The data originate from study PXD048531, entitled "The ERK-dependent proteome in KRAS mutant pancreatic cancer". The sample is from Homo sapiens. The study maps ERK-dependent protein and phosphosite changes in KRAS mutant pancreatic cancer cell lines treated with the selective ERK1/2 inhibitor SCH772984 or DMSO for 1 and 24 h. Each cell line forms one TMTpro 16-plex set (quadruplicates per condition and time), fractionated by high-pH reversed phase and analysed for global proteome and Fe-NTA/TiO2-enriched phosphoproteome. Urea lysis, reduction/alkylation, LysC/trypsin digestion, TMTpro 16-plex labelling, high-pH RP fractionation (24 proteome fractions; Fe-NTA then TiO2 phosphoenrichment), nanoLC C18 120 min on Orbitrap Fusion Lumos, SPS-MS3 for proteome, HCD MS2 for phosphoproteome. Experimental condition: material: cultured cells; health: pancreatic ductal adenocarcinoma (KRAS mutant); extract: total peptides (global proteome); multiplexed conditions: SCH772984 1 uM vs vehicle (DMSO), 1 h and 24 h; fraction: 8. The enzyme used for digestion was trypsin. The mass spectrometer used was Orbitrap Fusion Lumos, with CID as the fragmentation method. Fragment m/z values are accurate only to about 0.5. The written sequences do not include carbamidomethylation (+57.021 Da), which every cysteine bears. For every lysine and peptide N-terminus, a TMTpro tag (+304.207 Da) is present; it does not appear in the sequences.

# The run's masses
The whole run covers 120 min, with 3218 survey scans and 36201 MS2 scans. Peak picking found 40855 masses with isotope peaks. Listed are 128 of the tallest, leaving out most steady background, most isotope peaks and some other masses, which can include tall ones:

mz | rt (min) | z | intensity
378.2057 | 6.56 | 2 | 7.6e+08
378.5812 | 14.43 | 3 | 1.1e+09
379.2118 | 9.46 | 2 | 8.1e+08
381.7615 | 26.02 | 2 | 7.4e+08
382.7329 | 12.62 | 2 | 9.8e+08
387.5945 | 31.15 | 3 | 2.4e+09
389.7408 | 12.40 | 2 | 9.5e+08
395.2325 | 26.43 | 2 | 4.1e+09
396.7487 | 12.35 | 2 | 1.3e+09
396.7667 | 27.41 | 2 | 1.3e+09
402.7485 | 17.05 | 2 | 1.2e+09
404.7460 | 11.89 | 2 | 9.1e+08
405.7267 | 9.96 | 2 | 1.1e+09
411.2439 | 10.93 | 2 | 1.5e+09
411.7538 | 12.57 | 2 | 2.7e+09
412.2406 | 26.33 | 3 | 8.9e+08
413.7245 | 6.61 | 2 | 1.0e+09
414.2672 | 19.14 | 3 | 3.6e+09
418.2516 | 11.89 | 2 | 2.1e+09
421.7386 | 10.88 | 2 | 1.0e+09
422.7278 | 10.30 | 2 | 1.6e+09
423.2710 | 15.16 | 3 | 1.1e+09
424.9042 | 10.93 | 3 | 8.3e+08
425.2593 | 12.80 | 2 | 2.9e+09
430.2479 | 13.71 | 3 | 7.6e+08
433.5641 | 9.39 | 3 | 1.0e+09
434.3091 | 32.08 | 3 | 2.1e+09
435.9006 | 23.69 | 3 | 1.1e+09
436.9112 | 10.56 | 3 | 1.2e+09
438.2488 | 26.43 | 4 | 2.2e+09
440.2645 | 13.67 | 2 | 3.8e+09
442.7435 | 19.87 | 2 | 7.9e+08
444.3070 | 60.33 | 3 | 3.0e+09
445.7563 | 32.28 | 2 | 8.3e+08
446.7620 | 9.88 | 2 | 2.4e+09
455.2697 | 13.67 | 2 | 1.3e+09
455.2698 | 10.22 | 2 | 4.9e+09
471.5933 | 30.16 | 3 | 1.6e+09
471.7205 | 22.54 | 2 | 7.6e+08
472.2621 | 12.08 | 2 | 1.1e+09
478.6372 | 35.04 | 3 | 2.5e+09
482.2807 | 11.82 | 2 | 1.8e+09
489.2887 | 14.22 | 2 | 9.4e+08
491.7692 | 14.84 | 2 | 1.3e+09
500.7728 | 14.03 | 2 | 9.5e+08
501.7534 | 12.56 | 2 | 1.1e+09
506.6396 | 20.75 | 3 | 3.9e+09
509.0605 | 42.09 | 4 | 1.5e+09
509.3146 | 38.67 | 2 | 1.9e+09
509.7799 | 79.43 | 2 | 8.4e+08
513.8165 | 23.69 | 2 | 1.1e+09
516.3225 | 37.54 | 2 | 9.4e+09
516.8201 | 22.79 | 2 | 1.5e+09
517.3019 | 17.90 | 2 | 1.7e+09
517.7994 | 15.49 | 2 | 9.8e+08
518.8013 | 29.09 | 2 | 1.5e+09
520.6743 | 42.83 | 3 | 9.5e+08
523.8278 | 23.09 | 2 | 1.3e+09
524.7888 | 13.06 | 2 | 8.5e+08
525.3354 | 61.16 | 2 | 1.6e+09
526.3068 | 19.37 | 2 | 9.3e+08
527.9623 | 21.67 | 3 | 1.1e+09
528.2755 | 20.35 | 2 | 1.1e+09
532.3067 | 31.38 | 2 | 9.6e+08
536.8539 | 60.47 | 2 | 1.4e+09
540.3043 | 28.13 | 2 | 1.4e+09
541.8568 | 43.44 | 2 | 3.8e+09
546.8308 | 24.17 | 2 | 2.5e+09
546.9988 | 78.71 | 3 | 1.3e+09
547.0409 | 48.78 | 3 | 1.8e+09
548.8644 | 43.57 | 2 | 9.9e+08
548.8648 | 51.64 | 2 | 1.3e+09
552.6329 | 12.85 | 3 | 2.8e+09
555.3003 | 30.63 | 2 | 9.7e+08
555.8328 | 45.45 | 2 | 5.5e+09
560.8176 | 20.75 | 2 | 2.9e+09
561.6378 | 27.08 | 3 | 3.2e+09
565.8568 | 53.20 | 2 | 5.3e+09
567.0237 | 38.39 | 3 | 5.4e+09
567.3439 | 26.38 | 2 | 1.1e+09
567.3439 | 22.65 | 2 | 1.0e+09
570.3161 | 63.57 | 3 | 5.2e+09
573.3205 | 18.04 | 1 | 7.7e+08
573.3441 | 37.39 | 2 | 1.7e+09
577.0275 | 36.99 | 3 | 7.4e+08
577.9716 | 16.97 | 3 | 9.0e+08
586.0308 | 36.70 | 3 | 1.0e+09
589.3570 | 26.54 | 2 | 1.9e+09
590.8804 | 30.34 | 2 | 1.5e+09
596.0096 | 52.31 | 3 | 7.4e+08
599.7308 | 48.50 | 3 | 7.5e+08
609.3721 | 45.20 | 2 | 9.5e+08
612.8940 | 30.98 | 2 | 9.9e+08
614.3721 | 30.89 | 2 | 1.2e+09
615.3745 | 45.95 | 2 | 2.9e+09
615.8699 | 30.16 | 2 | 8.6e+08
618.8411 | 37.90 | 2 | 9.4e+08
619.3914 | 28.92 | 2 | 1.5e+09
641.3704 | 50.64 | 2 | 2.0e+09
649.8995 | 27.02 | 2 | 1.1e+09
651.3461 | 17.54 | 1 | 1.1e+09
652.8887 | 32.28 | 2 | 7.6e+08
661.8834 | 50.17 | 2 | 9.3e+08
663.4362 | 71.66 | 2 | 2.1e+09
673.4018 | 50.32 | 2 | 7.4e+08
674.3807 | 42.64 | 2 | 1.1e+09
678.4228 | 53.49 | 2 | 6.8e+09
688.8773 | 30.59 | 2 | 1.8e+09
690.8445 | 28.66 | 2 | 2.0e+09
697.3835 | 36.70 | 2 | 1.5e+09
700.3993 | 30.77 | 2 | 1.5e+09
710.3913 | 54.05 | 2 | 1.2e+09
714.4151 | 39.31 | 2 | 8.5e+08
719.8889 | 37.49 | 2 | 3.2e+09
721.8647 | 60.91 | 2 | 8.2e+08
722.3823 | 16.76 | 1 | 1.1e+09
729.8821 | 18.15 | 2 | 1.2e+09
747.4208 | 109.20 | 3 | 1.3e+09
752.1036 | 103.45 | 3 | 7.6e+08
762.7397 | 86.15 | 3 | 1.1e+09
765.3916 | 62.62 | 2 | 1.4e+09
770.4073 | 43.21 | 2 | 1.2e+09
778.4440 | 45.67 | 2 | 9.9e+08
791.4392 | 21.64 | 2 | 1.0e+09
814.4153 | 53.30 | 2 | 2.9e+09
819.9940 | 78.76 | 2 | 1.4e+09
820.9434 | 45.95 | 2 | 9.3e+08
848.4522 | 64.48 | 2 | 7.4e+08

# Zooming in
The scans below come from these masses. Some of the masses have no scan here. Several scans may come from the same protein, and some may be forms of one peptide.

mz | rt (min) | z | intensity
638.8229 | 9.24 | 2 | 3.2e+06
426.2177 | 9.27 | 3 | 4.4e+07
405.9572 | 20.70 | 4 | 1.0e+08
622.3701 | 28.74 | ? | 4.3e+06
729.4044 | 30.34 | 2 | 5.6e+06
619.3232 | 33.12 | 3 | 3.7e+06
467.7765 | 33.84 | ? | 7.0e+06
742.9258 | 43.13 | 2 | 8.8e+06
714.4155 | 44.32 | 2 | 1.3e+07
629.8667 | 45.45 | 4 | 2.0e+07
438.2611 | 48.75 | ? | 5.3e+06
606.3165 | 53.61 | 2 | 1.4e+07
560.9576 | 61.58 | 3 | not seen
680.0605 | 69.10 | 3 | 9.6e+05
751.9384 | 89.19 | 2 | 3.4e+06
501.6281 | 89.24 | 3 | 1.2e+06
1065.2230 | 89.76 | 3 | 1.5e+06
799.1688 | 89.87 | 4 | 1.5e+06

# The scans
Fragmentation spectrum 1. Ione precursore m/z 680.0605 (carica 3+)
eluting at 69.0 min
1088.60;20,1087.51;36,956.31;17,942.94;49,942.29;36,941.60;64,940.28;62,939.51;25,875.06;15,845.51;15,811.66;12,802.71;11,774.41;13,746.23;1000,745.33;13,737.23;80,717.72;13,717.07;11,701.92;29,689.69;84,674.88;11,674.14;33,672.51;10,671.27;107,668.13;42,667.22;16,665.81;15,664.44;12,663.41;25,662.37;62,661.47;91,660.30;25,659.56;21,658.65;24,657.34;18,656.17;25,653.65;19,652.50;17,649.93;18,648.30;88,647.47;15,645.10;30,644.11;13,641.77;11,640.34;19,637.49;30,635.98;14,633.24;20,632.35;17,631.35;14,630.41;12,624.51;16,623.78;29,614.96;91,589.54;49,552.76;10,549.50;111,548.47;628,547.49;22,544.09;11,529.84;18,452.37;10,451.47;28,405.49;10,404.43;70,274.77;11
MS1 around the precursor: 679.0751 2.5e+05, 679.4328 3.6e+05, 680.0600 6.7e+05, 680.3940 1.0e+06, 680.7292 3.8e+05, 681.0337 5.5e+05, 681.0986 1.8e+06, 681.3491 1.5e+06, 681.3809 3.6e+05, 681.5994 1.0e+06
Interpreted peaks: y1+ at 451.47, y2+ at 548.47, b1+ at 404.43, b9++ at 589.54, b11++ at 689.69, b12++ at 746.23, b12-H2O++ at 737.23, y3+ or y10++ at 661.47, b1+ isotope at 405.49, y1+ isotope at 452.37, y2+ isotope at 549.50
Shortlist:
1. VPSEQSSGTSLLPK (near certain)
Protein: S100P-binding protein (S100PBP, Q96BU1)

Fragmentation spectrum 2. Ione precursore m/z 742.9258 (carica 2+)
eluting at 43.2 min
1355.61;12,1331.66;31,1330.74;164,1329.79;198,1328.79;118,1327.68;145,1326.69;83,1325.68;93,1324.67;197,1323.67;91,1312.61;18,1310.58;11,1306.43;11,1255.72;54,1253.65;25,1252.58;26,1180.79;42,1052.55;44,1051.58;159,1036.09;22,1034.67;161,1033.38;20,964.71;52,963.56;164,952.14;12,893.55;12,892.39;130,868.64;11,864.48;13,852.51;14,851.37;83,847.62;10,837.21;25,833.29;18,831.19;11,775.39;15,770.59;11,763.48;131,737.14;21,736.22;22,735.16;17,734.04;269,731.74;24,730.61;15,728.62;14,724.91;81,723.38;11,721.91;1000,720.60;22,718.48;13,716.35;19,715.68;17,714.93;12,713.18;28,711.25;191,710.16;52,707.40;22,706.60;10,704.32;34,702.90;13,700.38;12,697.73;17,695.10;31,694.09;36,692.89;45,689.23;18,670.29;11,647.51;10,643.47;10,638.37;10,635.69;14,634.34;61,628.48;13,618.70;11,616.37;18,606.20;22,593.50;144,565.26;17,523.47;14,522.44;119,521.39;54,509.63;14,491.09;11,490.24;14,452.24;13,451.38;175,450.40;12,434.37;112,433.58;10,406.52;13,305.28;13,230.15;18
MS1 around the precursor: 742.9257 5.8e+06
Interpreted peaks: y1+ at 451.38, y2+ at 522.44, y3+ at 593.50, y5+ at 851.37, y7+ at 1051.58, b1+ at 434.37, b2+ at 521.39, b3+ at 634.34, b4+ at 763.48, b5+ at 892.39, b6+ at 963.56, b7+ at 1034.67, parent-H2O++ at 734.04, y1+ isotope at 452.24, y2+ isotope at 523.47, y5+ isotope at 852.51, b5+ isotope at 893.55, y7+ isotope at 1052.55
Shortlist:
1. ESLEEAAK (near certain)
Protein: Transcription factor 7-like 2 (TCF7L2, Q9NQB0)

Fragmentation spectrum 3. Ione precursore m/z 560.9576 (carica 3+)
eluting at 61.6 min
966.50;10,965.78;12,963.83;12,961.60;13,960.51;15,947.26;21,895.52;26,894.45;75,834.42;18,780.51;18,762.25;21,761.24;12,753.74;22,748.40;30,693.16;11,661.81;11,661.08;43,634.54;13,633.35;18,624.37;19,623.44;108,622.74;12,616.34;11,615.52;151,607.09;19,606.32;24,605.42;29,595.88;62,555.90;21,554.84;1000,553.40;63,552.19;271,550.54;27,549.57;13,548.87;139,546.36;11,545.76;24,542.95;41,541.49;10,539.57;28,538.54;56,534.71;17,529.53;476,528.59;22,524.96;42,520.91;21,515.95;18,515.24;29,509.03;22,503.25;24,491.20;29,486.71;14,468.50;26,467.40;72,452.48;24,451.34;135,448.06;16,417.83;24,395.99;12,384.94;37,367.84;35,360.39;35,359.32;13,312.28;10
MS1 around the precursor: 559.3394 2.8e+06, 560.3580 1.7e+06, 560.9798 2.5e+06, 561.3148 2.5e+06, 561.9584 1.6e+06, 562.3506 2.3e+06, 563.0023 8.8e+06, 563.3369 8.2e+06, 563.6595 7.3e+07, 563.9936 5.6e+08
Interpreted peaks: nothing assigned
Shortlist: unassigned

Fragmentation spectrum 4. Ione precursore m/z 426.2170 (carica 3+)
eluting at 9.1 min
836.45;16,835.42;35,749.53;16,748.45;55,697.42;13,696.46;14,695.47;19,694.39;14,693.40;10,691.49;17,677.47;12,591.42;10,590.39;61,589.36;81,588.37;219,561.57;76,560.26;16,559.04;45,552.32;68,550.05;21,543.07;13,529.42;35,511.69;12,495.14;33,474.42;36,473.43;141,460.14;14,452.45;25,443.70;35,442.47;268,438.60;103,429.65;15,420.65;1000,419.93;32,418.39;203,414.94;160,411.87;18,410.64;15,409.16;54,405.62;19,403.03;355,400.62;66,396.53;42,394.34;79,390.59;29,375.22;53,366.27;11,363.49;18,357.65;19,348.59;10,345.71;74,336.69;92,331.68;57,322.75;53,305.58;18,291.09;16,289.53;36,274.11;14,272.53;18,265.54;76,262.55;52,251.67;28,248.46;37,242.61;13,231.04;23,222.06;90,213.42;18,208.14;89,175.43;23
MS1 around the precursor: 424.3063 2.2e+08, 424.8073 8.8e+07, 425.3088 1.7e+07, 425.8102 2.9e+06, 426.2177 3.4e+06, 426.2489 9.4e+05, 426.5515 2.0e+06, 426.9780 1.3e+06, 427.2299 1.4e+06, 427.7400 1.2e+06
Interpreted peaks: y4+ at 473.43, y5+ at 588.37, y6+ at 748.45, y7+ at 835.42, y7++ at 418.39, b1+ at 442.47, b1++ at 222.06, b2+ at 529.42, b4++ at 403.03, b5++ at 438.60, b6++ at 495.14, parent-H2O+++ at 420.65, y4+ isotope at 474.42, y5+ isotope at 589.36, y6+ isotope at 749.53, y7+ isotope at 836.45
Shortlist:
1. HSCDALNR (very likely)
Protein: Pyridoxal-dependent decarboxylase domain-containing protein 1 (PDXDC1, Q6P996)

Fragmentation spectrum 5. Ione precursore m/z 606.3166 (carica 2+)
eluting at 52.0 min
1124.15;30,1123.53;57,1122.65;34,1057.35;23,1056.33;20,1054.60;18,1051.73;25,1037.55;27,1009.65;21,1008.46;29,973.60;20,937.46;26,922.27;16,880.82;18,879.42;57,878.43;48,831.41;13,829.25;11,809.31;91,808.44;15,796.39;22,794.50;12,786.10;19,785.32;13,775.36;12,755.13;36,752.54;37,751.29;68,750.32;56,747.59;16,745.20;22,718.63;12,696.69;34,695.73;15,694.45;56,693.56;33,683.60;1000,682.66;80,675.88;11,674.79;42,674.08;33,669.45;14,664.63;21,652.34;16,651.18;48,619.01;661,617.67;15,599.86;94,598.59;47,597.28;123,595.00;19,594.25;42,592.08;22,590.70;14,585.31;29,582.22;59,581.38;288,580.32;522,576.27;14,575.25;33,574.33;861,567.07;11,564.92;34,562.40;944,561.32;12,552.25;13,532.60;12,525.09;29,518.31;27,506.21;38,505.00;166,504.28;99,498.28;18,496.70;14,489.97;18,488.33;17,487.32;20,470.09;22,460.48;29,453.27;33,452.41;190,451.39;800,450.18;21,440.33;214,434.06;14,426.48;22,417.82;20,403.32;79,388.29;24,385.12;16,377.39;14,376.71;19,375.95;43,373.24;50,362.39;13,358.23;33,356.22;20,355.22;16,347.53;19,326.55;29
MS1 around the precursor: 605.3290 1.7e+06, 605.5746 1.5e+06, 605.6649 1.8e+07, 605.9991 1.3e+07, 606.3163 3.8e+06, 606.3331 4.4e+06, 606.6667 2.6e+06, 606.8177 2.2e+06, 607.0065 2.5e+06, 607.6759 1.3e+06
Interpreted peaks: nothing assigned
Shortlist: unassigned

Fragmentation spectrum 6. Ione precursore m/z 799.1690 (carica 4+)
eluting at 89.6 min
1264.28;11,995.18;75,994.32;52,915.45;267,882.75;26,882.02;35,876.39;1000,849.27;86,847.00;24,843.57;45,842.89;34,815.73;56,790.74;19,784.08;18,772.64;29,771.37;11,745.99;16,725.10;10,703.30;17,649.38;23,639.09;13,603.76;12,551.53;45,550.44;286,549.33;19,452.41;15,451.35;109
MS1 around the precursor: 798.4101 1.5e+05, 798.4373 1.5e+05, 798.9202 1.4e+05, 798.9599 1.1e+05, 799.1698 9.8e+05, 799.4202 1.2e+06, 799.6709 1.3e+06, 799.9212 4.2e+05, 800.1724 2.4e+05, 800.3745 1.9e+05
Interpreted peaks: y1+ at 451.35, y2+ at 550.44, y3+ at 649.38, b16++ at 994.32, y1+ isotope at 452.41, y2+ isotope at 551.53
Shortlist:
1. EIGDGEEGSGQRPEEIPMDLTVVK (very likely)
Protein: Box C/D snoRNA protein 1 (ZNHIT6, Q9NWK9)

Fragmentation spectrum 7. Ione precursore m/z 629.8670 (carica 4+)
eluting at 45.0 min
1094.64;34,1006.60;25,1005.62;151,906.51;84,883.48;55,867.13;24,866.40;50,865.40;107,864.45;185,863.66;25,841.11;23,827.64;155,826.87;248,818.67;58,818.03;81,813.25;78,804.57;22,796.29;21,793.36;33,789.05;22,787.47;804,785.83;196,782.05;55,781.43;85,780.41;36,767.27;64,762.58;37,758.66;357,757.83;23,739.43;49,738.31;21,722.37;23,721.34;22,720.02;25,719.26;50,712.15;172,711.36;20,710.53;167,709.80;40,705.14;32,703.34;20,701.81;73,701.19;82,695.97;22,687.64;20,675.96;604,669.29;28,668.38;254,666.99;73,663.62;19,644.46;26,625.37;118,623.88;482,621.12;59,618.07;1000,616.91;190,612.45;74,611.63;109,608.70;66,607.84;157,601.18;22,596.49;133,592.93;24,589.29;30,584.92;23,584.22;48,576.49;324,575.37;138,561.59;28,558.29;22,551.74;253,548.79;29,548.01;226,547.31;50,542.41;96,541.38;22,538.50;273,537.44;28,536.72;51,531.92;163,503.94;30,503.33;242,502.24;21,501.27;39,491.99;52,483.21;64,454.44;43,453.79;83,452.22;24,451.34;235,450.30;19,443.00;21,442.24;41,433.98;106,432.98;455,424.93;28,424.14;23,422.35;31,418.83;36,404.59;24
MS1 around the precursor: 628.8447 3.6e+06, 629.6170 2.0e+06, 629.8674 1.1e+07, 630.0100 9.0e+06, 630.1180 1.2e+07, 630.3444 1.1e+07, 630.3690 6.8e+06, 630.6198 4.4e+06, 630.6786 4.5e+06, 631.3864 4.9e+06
Interpreted peaks: y1+ at 451.34, y3+ at 668.38, y5+ at 864.45, y5++ at 432.98, y10++ at 712.15, b4+ at 1094.64, b4++ at 548.01, b5++ at 596.49, b8++ at 758.66, b9++ at 826.87, b9-H2O++ at 818.03, y1+ isotope at 452.22, y3+ isotope at 669.29, y5+ isotope at 865.40
Shortlist:
1. VKEEPPINHPVGCK (near certain)
Protein: Box C/D snoRNA protein 1 (ZNHIT6, Q9NWK9)

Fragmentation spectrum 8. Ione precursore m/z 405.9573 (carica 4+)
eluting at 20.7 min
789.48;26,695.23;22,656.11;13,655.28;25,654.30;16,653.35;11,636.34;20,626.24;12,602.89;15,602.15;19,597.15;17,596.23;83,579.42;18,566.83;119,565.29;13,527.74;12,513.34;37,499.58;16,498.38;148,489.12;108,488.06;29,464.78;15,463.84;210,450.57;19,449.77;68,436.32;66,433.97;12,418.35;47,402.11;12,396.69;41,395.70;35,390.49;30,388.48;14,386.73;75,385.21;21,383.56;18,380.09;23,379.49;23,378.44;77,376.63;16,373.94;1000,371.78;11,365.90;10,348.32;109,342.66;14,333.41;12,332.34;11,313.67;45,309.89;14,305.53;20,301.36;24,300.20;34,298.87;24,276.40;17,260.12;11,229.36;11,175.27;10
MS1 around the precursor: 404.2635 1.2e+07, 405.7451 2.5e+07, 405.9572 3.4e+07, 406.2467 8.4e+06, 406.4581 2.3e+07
Interpreted peaks: y3+ at 436.32, y4+ at 596.23, y5+ at 695.23, y5++ at 348.32, y7++ at 498.38, y8++ at 566.83, b1+ at 418.35, b3++ at 313.67, b4+ at 789.48, b5++ at 463.84, b6++ at 513.34, y4+ isotope at 597.15
Shortlist:
1. LAHYHVCCTR (near certain)
Protein: Bifunctional UDP-N-acetylglucosamine 2-epimerase/N-acetylmannosamine kinase (GNE, Q9Y223)

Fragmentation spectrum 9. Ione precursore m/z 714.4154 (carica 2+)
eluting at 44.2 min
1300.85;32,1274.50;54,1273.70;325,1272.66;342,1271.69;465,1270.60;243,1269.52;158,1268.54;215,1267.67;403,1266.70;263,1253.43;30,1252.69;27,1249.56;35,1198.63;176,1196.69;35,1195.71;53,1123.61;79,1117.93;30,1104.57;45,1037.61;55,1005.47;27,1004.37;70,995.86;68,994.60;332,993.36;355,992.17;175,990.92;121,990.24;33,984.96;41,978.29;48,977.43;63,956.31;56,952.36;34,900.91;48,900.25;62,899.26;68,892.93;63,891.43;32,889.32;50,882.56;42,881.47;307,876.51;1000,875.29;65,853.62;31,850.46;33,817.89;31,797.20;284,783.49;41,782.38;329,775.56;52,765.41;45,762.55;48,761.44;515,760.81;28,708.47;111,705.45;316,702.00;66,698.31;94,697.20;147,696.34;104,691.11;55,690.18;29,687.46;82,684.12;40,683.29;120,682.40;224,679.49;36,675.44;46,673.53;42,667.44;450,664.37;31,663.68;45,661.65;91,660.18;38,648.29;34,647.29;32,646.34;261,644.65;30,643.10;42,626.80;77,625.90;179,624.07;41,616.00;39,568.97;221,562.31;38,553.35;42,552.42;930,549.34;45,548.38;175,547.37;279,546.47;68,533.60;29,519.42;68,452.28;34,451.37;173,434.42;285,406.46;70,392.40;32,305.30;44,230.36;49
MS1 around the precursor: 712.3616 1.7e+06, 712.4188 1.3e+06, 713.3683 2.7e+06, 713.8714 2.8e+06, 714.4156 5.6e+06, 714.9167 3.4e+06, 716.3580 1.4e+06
Interpreted peaks: y1+ at 451.37, y2+ at 552.42, y3+ at 667.44, y4+ at 782.38, y5+ at 881.47, y6+ at 994.60, b1+ at 434.42, b2+ at 547.37, b3+ at 646.34, b4+ at 761.44, b5+ at 876.51, y4-NH3+ at 765.41, a2+ at 519.42, parent-H2O++ at 705.45, y1+ isotope at 452.28, y2+ isotope at 553.35, b3+ isotope at 647.29, b4+ isotope at 762.55, y4+ isotope at 783.49, y5+ isotope at 882.56
Shortlist:
1. EIVDDTK (near certain)
Protein: Box C/D snoRNA protein 1 (ZNHIT6, Q9NWK9)

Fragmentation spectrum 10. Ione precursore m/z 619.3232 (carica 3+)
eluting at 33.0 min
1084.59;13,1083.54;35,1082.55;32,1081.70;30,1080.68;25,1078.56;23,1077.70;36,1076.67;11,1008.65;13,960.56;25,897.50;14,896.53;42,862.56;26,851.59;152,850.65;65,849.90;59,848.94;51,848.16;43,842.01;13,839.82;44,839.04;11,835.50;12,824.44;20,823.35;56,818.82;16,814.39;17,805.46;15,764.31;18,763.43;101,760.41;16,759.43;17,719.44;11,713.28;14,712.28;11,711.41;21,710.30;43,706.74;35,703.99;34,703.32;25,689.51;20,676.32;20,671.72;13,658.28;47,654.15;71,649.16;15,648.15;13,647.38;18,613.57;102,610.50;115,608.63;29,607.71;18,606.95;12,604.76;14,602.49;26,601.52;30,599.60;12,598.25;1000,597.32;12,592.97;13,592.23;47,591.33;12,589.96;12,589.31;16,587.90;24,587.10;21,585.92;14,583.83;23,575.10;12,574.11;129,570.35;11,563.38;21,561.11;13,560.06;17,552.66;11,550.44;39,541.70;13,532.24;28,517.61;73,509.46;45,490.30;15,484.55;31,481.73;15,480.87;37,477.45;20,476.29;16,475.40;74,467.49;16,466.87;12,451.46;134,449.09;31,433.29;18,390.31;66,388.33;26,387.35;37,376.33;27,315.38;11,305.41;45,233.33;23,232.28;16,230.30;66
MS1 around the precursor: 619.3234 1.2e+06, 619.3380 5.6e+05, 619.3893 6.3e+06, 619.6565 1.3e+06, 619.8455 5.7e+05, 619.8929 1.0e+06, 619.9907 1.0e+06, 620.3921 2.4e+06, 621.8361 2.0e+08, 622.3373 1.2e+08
Interpreted peaks: y1+ at 451.46, y2+ at 550.44, y5+ at 896.53, b2+ at 563.38, b3+ at 676.32, b4+ at 823.35, b5+ at 960.56, b5++ at 480.87, b7++ at 574.11, parent-H2O+++ at 613.57, b4+ isotope at 824.44, y5+ isotope at 897.50
Shortlist:
1. EELM[Oxidation]HGECVK (near certain)
Protein: Box C/D snoRNA protein 1 (ZNHIT6, Q9NWK9)

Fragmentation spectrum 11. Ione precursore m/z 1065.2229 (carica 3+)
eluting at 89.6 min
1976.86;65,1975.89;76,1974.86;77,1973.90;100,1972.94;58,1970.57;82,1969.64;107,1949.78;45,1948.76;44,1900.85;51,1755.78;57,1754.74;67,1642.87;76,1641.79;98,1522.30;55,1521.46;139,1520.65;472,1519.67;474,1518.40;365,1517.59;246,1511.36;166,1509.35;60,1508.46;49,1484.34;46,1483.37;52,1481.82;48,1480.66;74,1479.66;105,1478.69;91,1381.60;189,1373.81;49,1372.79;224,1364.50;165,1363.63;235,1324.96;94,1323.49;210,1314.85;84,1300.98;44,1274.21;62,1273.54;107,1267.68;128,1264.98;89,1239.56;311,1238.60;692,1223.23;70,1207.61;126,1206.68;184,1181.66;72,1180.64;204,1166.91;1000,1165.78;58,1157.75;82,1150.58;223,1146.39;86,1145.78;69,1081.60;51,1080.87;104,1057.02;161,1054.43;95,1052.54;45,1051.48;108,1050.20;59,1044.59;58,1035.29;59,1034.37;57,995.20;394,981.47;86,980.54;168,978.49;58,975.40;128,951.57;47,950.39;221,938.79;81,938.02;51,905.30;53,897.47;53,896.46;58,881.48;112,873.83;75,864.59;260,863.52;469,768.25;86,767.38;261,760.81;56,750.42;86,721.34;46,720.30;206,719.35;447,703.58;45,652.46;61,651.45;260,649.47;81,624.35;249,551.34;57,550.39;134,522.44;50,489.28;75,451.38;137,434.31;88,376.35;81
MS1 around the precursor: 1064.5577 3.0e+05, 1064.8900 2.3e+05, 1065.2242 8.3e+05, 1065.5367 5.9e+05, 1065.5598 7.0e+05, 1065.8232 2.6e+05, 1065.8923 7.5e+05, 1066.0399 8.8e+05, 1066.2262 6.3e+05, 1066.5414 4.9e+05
Same neutral mass as scan 6, in a different charge state and at about the same time. The peaks in common include that scan's y1+, y2+ and y3+.
Interpreted peaks: y1+ at 451.38, y2+ at 550.39, y3+ at 649.47, y4+ at 750.42, y5+ at 863.52, y6+ at 978.49, y8+ at 1206.68, y14++ at 980.54, y17++ at 1080.87, y20++ at 1238.60, b4+ at 719.35, b6+ at 905.30, b7+ at 1034.37, b11+ at 1363.63, b12+ at 1519.67, b12++ at 760.81, b15++ at 938.02, b21++ at 1273.54, b1+ or y1-NH3+ at 434.31, y2+ isotope at 551.34, b4+ isotope at 720.30, y5+ isotope at 864.59, y8+ isotope at 1207.61, b11+ isotope at 1364.50, b12+ isotope at 1520.65
Shortlist:
1. EIGDGEEGSGQRPEEIPMDLTVVK (near certain)
Protein: Box C/D snoRNA protein 1 (ZNHIT6, Q9NWK9)

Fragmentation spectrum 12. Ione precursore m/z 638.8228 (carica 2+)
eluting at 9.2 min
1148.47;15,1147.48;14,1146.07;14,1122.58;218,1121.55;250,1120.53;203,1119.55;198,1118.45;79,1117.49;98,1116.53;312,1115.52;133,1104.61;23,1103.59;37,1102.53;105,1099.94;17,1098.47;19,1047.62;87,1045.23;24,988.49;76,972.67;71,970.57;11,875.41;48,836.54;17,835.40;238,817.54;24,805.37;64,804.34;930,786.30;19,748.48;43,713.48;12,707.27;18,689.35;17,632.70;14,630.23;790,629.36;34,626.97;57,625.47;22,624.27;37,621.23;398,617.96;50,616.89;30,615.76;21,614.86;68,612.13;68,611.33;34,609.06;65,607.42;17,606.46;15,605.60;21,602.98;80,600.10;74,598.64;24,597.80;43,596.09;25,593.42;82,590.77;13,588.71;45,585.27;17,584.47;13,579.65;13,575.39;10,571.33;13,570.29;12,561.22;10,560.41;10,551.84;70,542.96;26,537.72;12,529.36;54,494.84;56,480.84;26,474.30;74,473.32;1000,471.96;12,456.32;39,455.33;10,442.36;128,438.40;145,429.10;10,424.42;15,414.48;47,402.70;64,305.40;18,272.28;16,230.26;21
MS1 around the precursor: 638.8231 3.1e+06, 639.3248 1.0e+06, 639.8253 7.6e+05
Same neutral mass as scan 4, in a different charge state and at about the same time. The peaks in common include that scan's b1+, b2+, b5++, y4+, y6+ and y7+.
Interpreted peaks: y4+ at 473.32, y6+ at 748.48, y7+ at 835.40, b1+ at 442.36, b2+ at 529.36, b4+ at 804.34, b5+ at 875.41, b5++ at 438.40, b6+ at 988.49, b7+ at 1102.53, y4-NH3+ at 456.32, parent-H2O++ at 630.23, y4+ isotope at 474.30, b4+ isotope at 805.37, y7+ isotope at 836.54, b7+ isotope at 1103.59
Shortlist:
1. HSCDALNR (near certain)
Protein: Pyridoxal-dependent decarboxylase domain-containing protein 1 (PDXDC1, Q6P996)

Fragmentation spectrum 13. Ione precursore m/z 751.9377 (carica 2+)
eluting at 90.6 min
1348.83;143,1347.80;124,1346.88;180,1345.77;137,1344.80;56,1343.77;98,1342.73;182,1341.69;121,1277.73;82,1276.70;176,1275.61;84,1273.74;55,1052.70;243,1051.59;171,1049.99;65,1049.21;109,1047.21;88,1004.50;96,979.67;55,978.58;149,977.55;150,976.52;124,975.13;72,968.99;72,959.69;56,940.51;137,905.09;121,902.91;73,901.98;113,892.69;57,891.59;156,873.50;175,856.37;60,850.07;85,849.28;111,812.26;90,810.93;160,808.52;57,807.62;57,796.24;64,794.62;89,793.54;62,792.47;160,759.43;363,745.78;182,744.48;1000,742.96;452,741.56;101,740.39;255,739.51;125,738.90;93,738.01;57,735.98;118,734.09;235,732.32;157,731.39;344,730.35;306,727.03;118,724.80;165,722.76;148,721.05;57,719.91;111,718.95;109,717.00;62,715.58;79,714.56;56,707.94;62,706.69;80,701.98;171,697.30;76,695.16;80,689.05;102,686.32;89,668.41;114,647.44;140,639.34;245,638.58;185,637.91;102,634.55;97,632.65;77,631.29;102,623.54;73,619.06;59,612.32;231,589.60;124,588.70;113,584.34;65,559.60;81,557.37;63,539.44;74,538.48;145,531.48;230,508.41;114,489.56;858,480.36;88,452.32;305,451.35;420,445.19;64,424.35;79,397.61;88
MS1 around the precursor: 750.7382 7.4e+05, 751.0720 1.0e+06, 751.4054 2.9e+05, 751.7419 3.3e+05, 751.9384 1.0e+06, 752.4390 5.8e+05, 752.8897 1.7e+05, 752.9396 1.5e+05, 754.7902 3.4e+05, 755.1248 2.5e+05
Interpreted peaks: y1+ at 451.35, y3+ at 647.44, y4+ at 744.48, y5+ at 891.59, y6+ at 1051.59, b2+ at 612.32, b3+ at 759.43, b4+ at 856.37, b6+ at 1052.70, a1+ at 424.35, a2+ at 584.34, a3+ at 731.39, parent-H2O++ at 742.96, y5+ isotope at 892.69
Shortlist:
1. FCFPPVK (near certain)
Protein: Bifunctional UDP-N-acetylglucosamine 2-epimerase/N-acetylmannosamine kinase (GNE, Q9Y223)

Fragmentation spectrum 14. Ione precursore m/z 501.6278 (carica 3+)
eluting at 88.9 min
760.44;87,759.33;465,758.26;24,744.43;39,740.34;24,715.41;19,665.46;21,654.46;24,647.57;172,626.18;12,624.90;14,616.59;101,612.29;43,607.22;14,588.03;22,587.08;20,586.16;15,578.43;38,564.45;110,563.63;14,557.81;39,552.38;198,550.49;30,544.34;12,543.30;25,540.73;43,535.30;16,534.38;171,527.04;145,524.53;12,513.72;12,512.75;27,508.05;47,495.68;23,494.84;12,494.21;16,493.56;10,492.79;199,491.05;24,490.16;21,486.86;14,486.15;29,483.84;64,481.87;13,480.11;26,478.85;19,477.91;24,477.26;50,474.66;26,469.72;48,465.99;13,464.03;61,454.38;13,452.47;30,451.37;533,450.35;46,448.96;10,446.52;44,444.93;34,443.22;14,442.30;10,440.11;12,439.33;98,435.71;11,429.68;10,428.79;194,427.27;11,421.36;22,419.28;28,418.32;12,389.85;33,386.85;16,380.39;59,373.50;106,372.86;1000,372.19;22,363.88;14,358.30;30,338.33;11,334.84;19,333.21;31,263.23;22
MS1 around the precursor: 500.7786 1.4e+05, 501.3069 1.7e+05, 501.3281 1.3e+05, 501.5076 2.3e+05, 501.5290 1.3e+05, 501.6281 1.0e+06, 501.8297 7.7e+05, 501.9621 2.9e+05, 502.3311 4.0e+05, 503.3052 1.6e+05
Same neutral mass as scan 13, at another charge, but 2 min earlier. Recurring here: that scan's b2+, b3+, y1+, y3+ and y4+.
Interpreted peaks: y1+ at 451.37, y2+ at 550.49, y3+ at 647.57, y4+ at 744.43, y4++ at 372.86, b2+ at 612.29, b3+ at 759.33, b4++ at 428.79, b6++ at 527.04, b3+ isotope at 760.44
Shortlist:
1. FCFPPVK (near certain)
Protein: Bifunctional UDP-N-acetylglucosamine 2-epimerase/N-acetylmannosamine kinase (GNE, Q9Y223)

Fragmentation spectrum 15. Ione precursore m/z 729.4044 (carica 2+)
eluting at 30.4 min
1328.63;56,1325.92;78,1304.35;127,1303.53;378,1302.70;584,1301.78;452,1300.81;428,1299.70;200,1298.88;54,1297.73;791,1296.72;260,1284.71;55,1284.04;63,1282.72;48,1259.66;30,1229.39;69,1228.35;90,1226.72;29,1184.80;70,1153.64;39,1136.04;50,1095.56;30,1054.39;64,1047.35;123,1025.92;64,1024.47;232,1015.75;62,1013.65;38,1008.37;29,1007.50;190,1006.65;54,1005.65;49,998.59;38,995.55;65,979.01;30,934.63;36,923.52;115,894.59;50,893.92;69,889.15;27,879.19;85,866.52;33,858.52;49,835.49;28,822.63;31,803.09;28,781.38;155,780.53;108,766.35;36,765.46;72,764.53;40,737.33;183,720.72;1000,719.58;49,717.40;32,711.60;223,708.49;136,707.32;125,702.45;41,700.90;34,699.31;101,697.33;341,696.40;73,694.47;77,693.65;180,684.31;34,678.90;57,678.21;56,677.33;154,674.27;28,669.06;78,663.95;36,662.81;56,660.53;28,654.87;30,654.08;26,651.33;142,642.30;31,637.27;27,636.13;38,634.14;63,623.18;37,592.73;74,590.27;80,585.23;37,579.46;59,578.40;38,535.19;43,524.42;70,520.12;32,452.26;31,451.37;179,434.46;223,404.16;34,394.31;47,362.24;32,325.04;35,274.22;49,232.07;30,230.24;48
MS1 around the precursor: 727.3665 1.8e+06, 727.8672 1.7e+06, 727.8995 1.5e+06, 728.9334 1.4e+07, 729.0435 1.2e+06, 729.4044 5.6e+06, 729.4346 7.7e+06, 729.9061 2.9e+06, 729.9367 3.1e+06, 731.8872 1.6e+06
Interpreted peaks: y2+ at 274.22, y6+ at 737.33, y7+ at 866.52, y8+ at 923.52, y9+ at 1024.47, b2+ at 535.19, b5+ at 835.49, b7+ at 1047.35, y9-NH3+ at 1007.50, parent-H2O++ at 720.72, y9-NH3+ isotope at 1008.37
Shortlist:
1. ETGENVLHVR (near certain)
Protein: Bifunctional UDP-N-acetylglucosamine 2-epimerase/N-acetylmannosamine kinase (GNE, Q9Y223)

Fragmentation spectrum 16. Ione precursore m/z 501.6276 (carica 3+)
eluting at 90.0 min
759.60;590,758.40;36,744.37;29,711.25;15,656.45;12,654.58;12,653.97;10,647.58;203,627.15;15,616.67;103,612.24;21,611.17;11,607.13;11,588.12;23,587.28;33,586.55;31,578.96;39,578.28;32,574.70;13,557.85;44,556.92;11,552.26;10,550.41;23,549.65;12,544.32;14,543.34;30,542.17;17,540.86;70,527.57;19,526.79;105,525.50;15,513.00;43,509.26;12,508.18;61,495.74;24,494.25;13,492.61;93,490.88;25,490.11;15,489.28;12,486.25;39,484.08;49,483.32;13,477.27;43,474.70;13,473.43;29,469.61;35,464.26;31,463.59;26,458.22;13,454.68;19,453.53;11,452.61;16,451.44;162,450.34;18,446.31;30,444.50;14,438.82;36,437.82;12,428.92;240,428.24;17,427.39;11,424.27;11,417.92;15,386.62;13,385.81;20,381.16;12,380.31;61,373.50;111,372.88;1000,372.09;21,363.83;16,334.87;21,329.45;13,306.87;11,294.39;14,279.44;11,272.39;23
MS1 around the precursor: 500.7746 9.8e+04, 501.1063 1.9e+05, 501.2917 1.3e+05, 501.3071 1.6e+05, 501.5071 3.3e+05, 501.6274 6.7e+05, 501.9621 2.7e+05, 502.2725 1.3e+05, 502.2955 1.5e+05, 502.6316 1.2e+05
Same neutral mass as scan 13, at another charge. Shared peaks include scan 13's b3+, y1+ and y3+.
Interpreted peaks: y1+ at 451.44, y2+ at 550.41, y3+ at 647.58, y4++ at 372.88, b3+ at 759.60, b4++ at 428.92, y6++ or b6++ at 526.79, y1+ isotope at 452.61
Shortlist:
1. FCFPPVK (near certain)
Protein: Bifunctional UDP-N-acetylglucosamine 2-epimerase/N-acetylmannosamine kinase (GNE, Q9Y223)

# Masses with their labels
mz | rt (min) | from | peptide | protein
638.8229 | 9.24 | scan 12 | HSCDALNR | PDXDC1
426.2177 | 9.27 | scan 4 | HSCDALNR | PDXDC1
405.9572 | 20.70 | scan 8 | LAHYHVCCTR | GNE
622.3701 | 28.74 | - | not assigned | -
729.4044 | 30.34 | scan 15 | ETGENVLHVR | GNE
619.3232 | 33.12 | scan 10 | EELM[Oxidation]HGECVK | ZNHIT6
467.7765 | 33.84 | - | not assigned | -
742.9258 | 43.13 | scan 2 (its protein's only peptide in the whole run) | ESLEEAAK | TCF7L2 (rests on one peptide)
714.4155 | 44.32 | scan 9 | EIVDDTK | ZNHIT6
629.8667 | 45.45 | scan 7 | VKEEPPINHPVGCK | ZNHIT6
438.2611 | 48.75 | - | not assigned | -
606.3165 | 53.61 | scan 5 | not assigned | -
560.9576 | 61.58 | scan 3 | not assigned | -
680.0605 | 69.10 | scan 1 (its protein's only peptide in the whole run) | VPSEQSSGTSLLPK | S100PBP (rests on one peptide)
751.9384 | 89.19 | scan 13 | FCFPPVK | GNE
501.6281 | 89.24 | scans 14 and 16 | FCFPPVK | GNE
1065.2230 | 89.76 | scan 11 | EIGDGEEGSGQRPEEIPMDLTVVK | ZNHIT6
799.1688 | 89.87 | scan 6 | EIGDGEEGSGQRPEEIPMDLTVVK | ZNHIT6

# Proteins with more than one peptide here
- Scans 6, 7, 9, 10 and 11: 4 peptides of Box C/D snoRNA protein 1 (ZNHIT6, Q9NWK9). These scans cover residues 56-79, 174-183 and 192-212 of its 470 residues.
- Scans 8, 13, 14, 15 and 16: 3 peptides of Bifunctional UDP-N-acetylglucosamine 2-epimerase/N-acetylmannosamine kinase (GNE, Q9Y223). These scans cover residues 153-162, 326-335 and 387-393 of its 722 residues.